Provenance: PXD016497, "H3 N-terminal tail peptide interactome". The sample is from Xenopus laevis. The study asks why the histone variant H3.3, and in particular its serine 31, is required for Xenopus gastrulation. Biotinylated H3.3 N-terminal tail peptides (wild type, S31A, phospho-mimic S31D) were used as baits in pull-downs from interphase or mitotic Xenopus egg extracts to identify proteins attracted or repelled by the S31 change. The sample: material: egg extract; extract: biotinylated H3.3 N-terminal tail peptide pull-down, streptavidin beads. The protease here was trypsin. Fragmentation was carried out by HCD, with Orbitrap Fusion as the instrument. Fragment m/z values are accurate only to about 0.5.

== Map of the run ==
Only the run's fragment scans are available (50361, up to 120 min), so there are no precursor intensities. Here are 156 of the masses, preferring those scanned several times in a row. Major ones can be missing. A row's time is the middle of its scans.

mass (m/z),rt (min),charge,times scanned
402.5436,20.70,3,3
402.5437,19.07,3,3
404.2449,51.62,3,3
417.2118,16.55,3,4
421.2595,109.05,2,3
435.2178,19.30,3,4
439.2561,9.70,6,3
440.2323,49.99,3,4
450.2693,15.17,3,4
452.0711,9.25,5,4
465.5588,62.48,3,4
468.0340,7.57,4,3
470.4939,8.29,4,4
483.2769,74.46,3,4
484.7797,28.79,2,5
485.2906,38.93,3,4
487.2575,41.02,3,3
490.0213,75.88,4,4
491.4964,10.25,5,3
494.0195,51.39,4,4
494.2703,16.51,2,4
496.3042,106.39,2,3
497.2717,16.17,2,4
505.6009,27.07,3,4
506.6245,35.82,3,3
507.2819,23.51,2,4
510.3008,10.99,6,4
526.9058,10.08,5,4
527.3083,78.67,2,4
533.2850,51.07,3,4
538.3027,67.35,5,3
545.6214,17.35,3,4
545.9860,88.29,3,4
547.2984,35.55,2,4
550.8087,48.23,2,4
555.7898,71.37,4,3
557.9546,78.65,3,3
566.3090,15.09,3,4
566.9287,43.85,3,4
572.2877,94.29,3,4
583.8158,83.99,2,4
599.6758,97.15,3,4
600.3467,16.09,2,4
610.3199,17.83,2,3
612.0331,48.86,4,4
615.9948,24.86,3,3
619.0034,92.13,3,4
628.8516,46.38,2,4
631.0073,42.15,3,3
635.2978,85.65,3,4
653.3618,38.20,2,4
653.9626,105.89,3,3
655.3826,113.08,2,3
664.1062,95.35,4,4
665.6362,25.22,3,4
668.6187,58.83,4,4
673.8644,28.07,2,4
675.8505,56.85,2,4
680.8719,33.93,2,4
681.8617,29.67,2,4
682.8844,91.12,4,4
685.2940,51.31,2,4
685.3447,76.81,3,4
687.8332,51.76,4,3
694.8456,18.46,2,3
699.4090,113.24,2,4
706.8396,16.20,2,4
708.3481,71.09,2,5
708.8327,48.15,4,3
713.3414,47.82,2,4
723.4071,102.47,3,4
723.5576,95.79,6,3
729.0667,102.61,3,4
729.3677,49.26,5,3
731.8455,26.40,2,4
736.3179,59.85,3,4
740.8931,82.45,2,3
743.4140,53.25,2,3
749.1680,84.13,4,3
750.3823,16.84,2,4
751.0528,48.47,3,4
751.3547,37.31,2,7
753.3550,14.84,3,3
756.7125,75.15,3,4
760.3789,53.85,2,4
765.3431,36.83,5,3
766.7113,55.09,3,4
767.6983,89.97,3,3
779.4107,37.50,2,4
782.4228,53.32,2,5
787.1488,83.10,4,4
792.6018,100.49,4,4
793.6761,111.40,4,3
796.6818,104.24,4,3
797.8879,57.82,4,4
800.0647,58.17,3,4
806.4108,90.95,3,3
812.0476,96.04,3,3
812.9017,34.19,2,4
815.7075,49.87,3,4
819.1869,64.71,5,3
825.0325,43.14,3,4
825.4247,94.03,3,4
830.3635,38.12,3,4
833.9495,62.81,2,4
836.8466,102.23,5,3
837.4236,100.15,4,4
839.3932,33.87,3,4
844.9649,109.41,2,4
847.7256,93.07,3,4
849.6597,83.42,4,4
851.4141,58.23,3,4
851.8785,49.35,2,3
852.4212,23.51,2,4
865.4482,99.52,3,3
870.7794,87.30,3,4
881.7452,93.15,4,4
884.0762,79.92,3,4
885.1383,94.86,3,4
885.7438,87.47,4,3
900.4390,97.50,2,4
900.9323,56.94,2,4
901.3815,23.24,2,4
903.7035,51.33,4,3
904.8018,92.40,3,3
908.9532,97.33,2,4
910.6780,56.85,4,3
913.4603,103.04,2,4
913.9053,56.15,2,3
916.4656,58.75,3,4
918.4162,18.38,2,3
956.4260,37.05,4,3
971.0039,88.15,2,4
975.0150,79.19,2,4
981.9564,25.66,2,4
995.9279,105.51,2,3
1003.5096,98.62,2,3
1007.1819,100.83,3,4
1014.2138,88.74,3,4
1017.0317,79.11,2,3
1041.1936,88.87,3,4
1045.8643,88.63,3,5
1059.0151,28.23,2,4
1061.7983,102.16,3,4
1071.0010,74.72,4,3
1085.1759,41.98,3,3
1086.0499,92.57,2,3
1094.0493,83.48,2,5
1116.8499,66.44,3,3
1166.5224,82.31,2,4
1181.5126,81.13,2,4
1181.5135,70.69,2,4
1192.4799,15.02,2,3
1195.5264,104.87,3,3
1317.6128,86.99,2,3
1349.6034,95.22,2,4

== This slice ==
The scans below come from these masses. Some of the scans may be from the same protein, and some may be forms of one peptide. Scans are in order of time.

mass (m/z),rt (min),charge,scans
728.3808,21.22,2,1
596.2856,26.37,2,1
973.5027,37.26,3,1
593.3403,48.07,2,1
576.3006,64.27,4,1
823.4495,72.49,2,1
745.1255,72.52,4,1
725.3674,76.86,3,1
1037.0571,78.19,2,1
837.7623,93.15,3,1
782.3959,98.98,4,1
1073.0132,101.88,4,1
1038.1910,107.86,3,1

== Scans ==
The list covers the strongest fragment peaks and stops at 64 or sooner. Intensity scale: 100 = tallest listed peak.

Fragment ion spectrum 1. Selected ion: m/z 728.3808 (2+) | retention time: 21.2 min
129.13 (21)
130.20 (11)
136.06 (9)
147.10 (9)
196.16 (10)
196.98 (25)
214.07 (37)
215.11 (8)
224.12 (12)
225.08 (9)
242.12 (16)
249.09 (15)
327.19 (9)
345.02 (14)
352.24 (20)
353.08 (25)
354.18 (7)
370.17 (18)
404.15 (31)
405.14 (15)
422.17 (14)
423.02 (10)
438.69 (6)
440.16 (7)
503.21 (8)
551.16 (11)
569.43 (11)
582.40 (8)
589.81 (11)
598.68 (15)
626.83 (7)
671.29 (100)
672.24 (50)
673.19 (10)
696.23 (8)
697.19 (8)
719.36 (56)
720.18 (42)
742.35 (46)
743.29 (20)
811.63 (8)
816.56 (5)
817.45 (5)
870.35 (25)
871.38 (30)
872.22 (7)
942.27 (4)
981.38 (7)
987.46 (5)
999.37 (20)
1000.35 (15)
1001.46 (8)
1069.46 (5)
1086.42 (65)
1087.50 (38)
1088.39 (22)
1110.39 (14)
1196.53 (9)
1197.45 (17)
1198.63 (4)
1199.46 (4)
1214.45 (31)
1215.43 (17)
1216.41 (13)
Candidates:
* QLQSEQAPAVAARS 99%
Labelled peaks: 214.07 a2, 224.12 b2-H2O, 242.12 b2, 352.24 b3-H2O, 353.08 b3-NH3, 354.18 b3-NH3 isotope, 370.17 b3, 404.15 y4, 440.16 b4-NH3, 503.21 y5, 671.29 y7, 672.24 y7 isotope, 696.23 b6-H2O, 719.36 precursor-H2O++, 742.35 y8, 743.29 y8 isotope, 870.35 y9, 981.38 y10-H2O, 999.37 y10, 1000.35 y10 isotope, 1069.46 y11-NH3, 1086.42 y11, 1087.50 y11 isotope, 1196.53 y12-H2O, 1214.45 y12, 1215.43 y12 isotope

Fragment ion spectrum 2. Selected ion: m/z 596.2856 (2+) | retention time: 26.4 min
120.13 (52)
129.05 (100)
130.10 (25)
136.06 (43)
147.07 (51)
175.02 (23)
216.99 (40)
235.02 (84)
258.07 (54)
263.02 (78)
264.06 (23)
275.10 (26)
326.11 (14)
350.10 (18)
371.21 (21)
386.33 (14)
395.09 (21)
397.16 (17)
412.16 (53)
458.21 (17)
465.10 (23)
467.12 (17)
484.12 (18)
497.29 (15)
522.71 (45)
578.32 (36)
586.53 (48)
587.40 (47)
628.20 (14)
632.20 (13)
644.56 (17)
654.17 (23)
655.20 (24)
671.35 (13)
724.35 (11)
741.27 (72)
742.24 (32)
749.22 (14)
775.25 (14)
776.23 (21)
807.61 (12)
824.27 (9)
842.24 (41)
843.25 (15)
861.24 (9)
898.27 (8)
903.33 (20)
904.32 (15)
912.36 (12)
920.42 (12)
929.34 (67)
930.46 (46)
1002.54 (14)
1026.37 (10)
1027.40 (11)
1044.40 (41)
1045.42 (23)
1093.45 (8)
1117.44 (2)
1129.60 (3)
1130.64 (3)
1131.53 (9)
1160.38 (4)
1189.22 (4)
Candidates:
* FDSTSLEHQK 99%
Labelled peaks: 129.05 y1-H2O, 147.07 y1, 235.02 a2, 258.07 y2-NH3, 263.02 b2, 275.10 y2, 350.10 b3, 371.21 y6++, 395.09 y3-NH3, 412.16 y3, 465.10 y8++, 522.71 y9++, 654.17 y5, 741.27 y6, 742.24 y6 isotope, 842.24 y7, 843.25 y7 isotope, 912.36 y8-NH3, 929.34 y8, 930.46 y8 isotope, 1026.37 y9-H2O, 1027.40 b9-H2O or y9-NH3, 1044.40 y9, 1045.42 b9

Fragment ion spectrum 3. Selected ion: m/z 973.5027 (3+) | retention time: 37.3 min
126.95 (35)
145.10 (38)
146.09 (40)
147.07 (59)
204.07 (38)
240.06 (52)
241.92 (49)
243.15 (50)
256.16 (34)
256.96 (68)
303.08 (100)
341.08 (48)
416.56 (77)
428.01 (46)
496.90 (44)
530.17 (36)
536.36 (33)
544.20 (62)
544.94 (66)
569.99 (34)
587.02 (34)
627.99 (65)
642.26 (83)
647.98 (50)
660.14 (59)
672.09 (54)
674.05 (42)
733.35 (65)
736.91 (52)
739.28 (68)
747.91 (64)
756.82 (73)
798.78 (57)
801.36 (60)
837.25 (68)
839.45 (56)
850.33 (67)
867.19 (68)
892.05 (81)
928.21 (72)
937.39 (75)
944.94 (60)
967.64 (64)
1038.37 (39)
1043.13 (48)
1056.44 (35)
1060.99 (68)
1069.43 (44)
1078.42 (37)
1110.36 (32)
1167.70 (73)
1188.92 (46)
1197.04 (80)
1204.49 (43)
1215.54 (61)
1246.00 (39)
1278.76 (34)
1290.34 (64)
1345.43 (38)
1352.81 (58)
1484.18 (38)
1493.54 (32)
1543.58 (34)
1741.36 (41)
Candidates:
* LQLQQQQNQQQQLQQQQQQQLQR 90%
Labelled peaks: 241.92 b2, 303.08 y2, 544.20 y4, 672.09 y5, 739.28 b6, 928.21 y7, 967.64 precursor-H2O+++, 1038.37 y8-H2O, 1056.44 y8, 1493.54 b12

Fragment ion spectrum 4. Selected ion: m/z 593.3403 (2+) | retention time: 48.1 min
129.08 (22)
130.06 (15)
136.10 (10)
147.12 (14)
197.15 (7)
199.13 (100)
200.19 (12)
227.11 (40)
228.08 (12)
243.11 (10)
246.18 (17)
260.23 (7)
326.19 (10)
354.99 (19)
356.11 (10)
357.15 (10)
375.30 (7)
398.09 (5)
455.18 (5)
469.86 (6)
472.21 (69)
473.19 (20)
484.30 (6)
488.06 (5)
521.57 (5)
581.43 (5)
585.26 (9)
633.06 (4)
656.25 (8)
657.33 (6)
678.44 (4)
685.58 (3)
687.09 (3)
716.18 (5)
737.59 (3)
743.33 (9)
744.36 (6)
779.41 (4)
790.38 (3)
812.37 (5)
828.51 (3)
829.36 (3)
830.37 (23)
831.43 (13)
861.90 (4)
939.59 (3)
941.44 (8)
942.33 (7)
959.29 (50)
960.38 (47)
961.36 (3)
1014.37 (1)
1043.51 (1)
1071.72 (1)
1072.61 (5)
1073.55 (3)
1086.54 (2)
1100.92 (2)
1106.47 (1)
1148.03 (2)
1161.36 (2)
Candidates:
* LIESSALPEVK 99%
Labelled peaks: 129.08 y1-H2O, 147.12 y1, 199.13 a2, 227.11 b2, 246.18 y2, 356.11 b3, 357.15 y3-H2O, 455.18 y4-NH3, 472.21 y4, 473.19 y4 isotope, 585.26 y5, 656.25 y6, 743.33 y7, 744.36 y7 isotope, 812.37 y8-H2O, 830.37 y8, 831.43 y8 isotope, 941.44 y9-H2O, 959.29 y9, 1072.61 y10, 1073.55 y10 isotope

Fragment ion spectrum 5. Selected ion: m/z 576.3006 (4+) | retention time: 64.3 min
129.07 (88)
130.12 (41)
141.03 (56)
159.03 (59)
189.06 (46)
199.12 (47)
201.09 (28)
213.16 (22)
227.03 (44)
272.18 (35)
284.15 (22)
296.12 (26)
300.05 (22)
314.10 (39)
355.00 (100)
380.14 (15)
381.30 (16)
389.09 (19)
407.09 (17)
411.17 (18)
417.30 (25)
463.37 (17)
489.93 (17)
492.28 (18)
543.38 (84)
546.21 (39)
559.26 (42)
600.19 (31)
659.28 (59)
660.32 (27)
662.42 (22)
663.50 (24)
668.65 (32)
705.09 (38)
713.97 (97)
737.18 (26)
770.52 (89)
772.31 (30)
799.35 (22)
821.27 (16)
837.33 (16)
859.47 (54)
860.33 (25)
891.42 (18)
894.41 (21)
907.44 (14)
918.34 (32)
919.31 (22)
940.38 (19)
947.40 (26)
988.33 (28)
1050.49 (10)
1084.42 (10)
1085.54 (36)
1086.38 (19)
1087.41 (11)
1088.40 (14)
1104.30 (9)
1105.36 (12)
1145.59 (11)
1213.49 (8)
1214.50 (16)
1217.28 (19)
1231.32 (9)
Candidates:
* IWSEDKDITEPESILEAAKK 99%
Labelled peaks: 129.07 y1-H2O, 159.03 immonium W, 272.18 a2, 300.05 b2, 380.14 b6++, 417.30 y4, 543.38 y10++, 546.21 y5, 600.19 b10-H2O++, 659.28 y6, 660.32 y6 isotope, 772.31 y7 or y14++, 859.47 y8, 860.33 y8 isotope, 894.41 y16++, 988.33 y9, 1085.54 y10, 1086.38 y10 isotope, 1088.40 b9, 1214.50 y11

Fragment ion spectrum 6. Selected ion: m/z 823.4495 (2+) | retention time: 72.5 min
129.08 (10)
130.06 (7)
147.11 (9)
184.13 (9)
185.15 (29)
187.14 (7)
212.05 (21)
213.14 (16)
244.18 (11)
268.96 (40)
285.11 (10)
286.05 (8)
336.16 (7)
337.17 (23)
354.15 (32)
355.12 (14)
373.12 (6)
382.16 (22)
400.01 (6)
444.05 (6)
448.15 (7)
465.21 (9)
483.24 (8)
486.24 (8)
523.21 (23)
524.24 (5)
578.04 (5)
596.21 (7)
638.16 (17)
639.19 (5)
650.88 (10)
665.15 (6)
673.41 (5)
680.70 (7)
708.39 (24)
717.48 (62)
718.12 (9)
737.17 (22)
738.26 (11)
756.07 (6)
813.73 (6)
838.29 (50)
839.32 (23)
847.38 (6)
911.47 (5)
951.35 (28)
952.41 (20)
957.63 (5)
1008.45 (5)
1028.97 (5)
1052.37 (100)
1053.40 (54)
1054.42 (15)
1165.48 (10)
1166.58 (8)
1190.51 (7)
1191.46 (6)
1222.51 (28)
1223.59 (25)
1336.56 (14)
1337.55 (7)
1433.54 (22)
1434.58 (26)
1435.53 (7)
Candidates:
* IVPNGITLTVDYQGR 99%
Labelled peaks: 185.15 a2, 523.21 y4, 524.24 y4 isotope, 638.16 y5, 639.19 y5 isotope, 708.39 y13-H2O++, 717.48 y13++, 737.17 y6, 738.26 y6 isotope, 838.29 y7, 839.32 y7 isotope, 951.35 y8, 952.41 y8 isotope, 1008.45 b10, 1052.37 y9, 1053.40 y9 isotope, 1165.48 y10, 1166.58 y10 isotope, 1222.51 y11, 1223.59 y11 isotope, 1336.56 y12, 1337.55 y12 isotope, 1433.54 y13

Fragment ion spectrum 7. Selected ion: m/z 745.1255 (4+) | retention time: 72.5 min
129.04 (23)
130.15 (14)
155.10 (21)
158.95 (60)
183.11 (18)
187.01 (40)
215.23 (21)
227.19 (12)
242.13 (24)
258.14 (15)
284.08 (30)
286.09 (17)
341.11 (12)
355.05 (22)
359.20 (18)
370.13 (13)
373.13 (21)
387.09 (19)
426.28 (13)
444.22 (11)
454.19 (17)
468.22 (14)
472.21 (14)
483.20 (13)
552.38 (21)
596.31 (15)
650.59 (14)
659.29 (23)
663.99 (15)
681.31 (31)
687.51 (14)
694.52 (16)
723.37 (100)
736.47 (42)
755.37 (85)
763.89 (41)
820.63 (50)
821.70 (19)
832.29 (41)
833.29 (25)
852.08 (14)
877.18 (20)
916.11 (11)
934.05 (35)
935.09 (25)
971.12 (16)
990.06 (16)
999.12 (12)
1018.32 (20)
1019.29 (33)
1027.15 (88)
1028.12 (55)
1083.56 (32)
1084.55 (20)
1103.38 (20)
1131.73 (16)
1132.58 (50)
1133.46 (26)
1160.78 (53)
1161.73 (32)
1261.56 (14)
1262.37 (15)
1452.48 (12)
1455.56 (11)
Candidates:
* ITSAVWGPLGENIIAGHENGELNHYSAK 99%
Labelled peaks: 129.04 y1-H2O, 158.95 immonium W, 187.01 a2, 215.23 b2, 284.08 b3-H2O, 373.13 b4, 444.22 a5, 454.19 b5-H2O, 468.22 y4, 472.21 b5, 755.37 y21+++, 763.89 y14++, 820.63 y15++, 832.29 y7, 833.29 y7 isotope, 877.18 y16++, 934.05 y17++, 1018.32 y9 or y19-H2O++, 1027.15 y19++, 1083.56 y20++, 1132.58 y10, 1133.46 y10 isotope, 1160.78 y22++, 1261.56 y11, 1455.56 y13

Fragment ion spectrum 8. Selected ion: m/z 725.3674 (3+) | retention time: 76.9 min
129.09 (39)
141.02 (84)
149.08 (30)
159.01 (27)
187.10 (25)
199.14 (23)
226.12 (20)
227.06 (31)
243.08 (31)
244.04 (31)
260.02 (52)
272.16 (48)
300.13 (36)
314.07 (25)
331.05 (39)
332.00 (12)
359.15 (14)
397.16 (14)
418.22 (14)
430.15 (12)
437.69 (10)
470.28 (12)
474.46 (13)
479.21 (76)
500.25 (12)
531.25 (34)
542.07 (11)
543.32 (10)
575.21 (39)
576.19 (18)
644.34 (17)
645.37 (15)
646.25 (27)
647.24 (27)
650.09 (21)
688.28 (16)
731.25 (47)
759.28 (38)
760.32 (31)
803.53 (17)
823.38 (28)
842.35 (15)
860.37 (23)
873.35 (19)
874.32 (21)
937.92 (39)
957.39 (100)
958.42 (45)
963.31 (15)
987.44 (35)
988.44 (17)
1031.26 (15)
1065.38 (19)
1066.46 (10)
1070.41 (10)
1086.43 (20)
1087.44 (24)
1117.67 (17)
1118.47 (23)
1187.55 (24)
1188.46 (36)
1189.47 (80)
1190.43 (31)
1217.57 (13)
Against scan 5, this peptide measures about 128.09 Da lighter. Recurring here: that scan's b2. Shifted by that mass: that scan's y5 to 418.22 (y4 here), y6 to 531.25 (y5 here), y8 to 731.25 (y7 here), y9 to 860.37 (y8 here), y10 to 957.39 (y9 here).
Candidates:
* IWSEDKDITEPESILEAAK 99%
Labelled peaks: 129.09 y1-H2O, 159.01 immonium W, 272.16 a2, 300.13 b2, 359.15 a3, 418.22 y4, 437.69 b7++, 470.28 y9-H2O++, 479.21 y9++, 531.25 y5, 644.34 y6, 731.25 y7, 759.28 b6, 842.35 y8-H2O, 860.37 y8, 874.32 b7, 937.92 y17++, 957.39 y9, 958.42 y9 isotope, 987.44 b8, 988.44 b8 isotope, 1031.26 y18++, 1070.41 b9-H2O, 1086.43 y10, 1187.55 y11, 1217.57 b10

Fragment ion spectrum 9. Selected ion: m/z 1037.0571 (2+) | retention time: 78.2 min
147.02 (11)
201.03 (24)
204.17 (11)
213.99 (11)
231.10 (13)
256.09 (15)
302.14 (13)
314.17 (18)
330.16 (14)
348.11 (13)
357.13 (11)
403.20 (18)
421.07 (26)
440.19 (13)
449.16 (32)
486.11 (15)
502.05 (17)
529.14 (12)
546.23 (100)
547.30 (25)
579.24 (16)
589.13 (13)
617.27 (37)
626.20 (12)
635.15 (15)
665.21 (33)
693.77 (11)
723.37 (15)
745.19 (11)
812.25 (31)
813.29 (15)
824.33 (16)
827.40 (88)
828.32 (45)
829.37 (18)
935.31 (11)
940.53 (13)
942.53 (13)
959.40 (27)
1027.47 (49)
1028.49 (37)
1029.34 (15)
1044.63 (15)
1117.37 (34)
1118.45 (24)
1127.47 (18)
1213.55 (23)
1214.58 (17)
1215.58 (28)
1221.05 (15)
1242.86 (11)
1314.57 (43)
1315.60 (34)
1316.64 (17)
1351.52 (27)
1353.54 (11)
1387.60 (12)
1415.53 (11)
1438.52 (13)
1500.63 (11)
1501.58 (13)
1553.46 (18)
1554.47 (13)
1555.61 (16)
Candidates:
* AELATSSVTSVSLPIAPNTSK 99%
Labelled peaks: 147.02 y1, 201.03 b2, 314.17 b3, 357.13 a4, 449.16 y4, 486.11 b5, 529.14 y5-NH3, 546.23 y5, 547.30 y5 isotope, 617.27 y6, 827.40 y8, 828.32 y8 isotope, 940.53 y9, 1027.47 y10, 1213.55 y12, 1214.58 y12 isotope, 1314.57 y13, 1315.60 y13 isotope, 1500.63 y15, 1501.58 y15 isotope

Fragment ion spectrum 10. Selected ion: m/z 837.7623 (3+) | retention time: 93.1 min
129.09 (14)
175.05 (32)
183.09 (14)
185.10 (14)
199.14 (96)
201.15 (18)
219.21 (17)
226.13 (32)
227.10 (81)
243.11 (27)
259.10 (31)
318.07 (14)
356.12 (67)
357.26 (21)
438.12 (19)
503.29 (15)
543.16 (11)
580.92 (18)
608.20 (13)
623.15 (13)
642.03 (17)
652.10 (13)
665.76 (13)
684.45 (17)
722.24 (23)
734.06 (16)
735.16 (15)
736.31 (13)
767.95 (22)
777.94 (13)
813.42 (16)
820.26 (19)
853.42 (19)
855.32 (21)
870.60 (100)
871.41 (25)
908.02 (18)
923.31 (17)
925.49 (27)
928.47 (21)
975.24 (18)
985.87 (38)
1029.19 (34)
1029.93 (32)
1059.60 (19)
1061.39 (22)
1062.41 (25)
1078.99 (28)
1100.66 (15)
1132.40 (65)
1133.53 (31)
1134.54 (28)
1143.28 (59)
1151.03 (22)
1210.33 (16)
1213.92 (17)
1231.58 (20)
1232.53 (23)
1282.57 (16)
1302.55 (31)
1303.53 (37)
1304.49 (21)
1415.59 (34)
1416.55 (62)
Candidates:
* LLEVSDDPQVLAVASHDVGEYVR 99%
Labelled peaks: 175.05 y1, 199.14 a2, 219.21 y3++, 227.10 b2, 356.12 b3, 357.26 b3 isotope, 623.15 y5, 652.10 y12++, 722.24 y6, 820.26 y7-NH3, 870.60 y16++, 928.47 y17++, 985.87 y18++, 1029.19 y19++, 1061.39 y9, 1078.99 y20++, 1132.40 y10, 1133.53 y10 isotope, 1143.28 y21++, 1231.58 y11, 1302.55 y12, 1415.59 y13

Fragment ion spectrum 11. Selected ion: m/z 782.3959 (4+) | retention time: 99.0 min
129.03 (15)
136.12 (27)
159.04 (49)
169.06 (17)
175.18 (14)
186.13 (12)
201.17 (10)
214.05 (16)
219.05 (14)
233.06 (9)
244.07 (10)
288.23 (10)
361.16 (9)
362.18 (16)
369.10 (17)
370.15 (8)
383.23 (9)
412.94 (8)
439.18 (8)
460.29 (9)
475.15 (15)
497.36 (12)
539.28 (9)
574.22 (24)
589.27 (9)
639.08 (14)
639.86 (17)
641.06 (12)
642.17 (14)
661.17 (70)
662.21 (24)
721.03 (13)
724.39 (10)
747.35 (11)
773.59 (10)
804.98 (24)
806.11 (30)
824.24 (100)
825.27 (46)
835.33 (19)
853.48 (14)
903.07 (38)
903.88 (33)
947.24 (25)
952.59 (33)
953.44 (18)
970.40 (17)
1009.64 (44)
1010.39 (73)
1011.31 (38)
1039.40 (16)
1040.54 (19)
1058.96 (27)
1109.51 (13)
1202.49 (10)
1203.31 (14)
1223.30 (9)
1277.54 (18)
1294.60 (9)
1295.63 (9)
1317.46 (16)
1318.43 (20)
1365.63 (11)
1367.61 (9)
Candidates:
* YNRDGDLLFTVAKDPVVNVWYSVNGER 99%
Labelled peaks: 159.04 immonium W, 361.16 b6++ or y3, 475.15 y4, 574.22 y5, 661.17 y6, 662.21 y6 isotope, 721.03 b6, 747.35 b13++, 804.98 b14++, 824.24 y7, 825.27 y7 isotope, 853.48 b15++, 903.07 b16++, 947.24 b8, 952.59 b17++, 1009.64 b18++, 1010.39 y8, 1011.31 y8 isotope, 1058.96 b19++, 1109.51 y9, 1277.54 b11-NH3 or b22++, 1294.60 b11, 1295.63 b11 isotope, 1365.63 b12

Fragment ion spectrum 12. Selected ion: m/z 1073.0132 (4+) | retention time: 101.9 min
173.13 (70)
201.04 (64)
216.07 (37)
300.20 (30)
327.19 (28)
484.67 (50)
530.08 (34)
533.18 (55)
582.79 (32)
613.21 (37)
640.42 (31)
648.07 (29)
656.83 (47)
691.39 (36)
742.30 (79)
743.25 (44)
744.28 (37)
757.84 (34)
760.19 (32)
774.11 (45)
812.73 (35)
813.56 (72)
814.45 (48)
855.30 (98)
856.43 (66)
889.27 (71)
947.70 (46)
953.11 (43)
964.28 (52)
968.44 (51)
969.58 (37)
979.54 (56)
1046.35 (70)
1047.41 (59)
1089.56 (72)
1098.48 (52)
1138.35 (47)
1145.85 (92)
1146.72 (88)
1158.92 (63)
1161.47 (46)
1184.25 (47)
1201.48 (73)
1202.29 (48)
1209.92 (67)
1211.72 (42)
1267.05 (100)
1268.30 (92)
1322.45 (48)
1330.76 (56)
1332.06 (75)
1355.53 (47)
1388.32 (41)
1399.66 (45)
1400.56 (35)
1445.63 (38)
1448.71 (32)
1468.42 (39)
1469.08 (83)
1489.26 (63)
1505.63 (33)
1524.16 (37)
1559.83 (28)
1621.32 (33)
Candidates:
* AAHYGLELLESQSDLQNQLEEQRNEMTGTIENLEQEK as its M+1 isotope 95%
Labelled peaks: 484.67 b9++, 533.18 y4, 613.21 b6, 648.07 b12-H2O++, 656.83 b12++, 742.30 b7, 743.25 b7 isotope, 757.84 b14++, 760.19 y6, 855.30 b8, 856.43 b8 isotope, 889.27 y7, 968.44 b9, 969.58 b9 isotope, 1089.56 y18++, 1145.85 y19++, 1209.92 y20++, 1267.05 y21++, 1399.66 b13, 1400.56 b13 isotope, 1445.63 y24++, 1448.71 b25++

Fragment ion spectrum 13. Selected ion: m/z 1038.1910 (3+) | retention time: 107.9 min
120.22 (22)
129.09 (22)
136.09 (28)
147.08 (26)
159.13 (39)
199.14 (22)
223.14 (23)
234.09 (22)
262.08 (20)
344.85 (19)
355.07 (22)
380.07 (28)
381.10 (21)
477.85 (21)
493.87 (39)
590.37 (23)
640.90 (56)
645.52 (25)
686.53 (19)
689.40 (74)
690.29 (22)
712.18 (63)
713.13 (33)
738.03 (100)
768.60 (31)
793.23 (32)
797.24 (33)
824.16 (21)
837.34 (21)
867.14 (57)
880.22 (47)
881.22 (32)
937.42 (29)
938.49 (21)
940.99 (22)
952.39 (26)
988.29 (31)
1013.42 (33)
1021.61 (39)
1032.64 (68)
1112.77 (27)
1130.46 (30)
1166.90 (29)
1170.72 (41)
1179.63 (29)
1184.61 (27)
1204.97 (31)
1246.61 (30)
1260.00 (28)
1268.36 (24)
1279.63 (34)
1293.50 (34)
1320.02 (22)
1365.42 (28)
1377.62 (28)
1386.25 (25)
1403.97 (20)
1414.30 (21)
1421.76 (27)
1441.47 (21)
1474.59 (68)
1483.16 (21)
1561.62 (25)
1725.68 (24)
Candidates:
* [Acetyl]-AQHDFAPAWLNFPTPPPSTKPFLYAEK 90%
Labelled peaks: 136.09 immonium Y, 147.08 y1, 159.13 immonium W, 493.87 b4, 590.37 b10++, 640.90 y11++ or b5, 645.52 y17+++, 689.40 y12++, 712.18 b6, 713.13 b6 isotope, 738.03 y13++, 837.34 y15++, 867.14 y7, 880.22 b8, 881.22 b8 isotope, 1179.63 b10, 1293.50 b11, 1377.62 y12, 1474.59 y13

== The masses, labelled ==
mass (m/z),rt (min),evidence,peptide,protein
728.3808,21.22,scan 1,QLQSEQAPAVAARS,atp6v1h.L
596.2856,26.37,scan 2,FDSTSLEHQK,eif3i
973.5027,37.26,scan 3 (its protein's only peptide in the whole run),LQLQQQQNQQQQLQQQQQQQLQR,med15 (rests on one peptide)
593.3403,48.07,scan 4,LIESSALPEVK,gstk1.L
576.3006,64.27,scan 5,IWSEDKDITEPESILEAAKK,gstk1.L
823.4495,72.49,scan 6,IVPNGITLTVDYQGR,hnrnph3.S
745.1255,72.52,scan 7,ITSAVWGPLGENIIAGHENGELNHYSAK,eif3i
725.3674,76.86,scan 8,IWSEDKDITEPESILEAAK,gstk1.L
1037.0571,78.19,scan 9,AELATSSVTSVSLPIAPNTSK,tubgcp2.L
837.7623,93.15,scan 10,LLEVSDDPQVLAVASHDVGEYVR,a variant or close relative of atp6v1h.L
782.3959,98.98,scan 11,YNRDGDLLFTVAKDPVVNVWYSVNGER,eif3i
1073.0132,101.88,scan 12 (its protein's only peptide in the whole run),AAHYGLELLESQSDLQNQLEEQRNEMTGTIENLEQEK as its M+1 isotope,spdl1-a (or a close relative) (rests on one peptide)
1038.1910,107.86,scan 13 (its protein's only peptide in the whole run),[Acetyl]-AQHDFAPAWLNFPTPPPSTKPFLYAEK,gpbp1 (rests on one peptide)

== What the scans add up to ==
- Scans 1 and 10: 2 peptides of V-type proton ATPase subunit H (atp6v1h.L, Q5BIX5) or of its close relatives.
- Scans 2, 7 and 11: 3 peptides of Eukaryotic translation initiation factor 3 subunit I (eif3i, Q66J51). These scans cover residues 18-44, 149-176 and 215-224 of its 325 residues.
- Scans 4, 5 and 8: 3 peptides of Glutathione S-transferase kappa (gstk1.L, A0A1L8FIX2). These scans cover residues 124-143 and 154-164 of its 223 residues.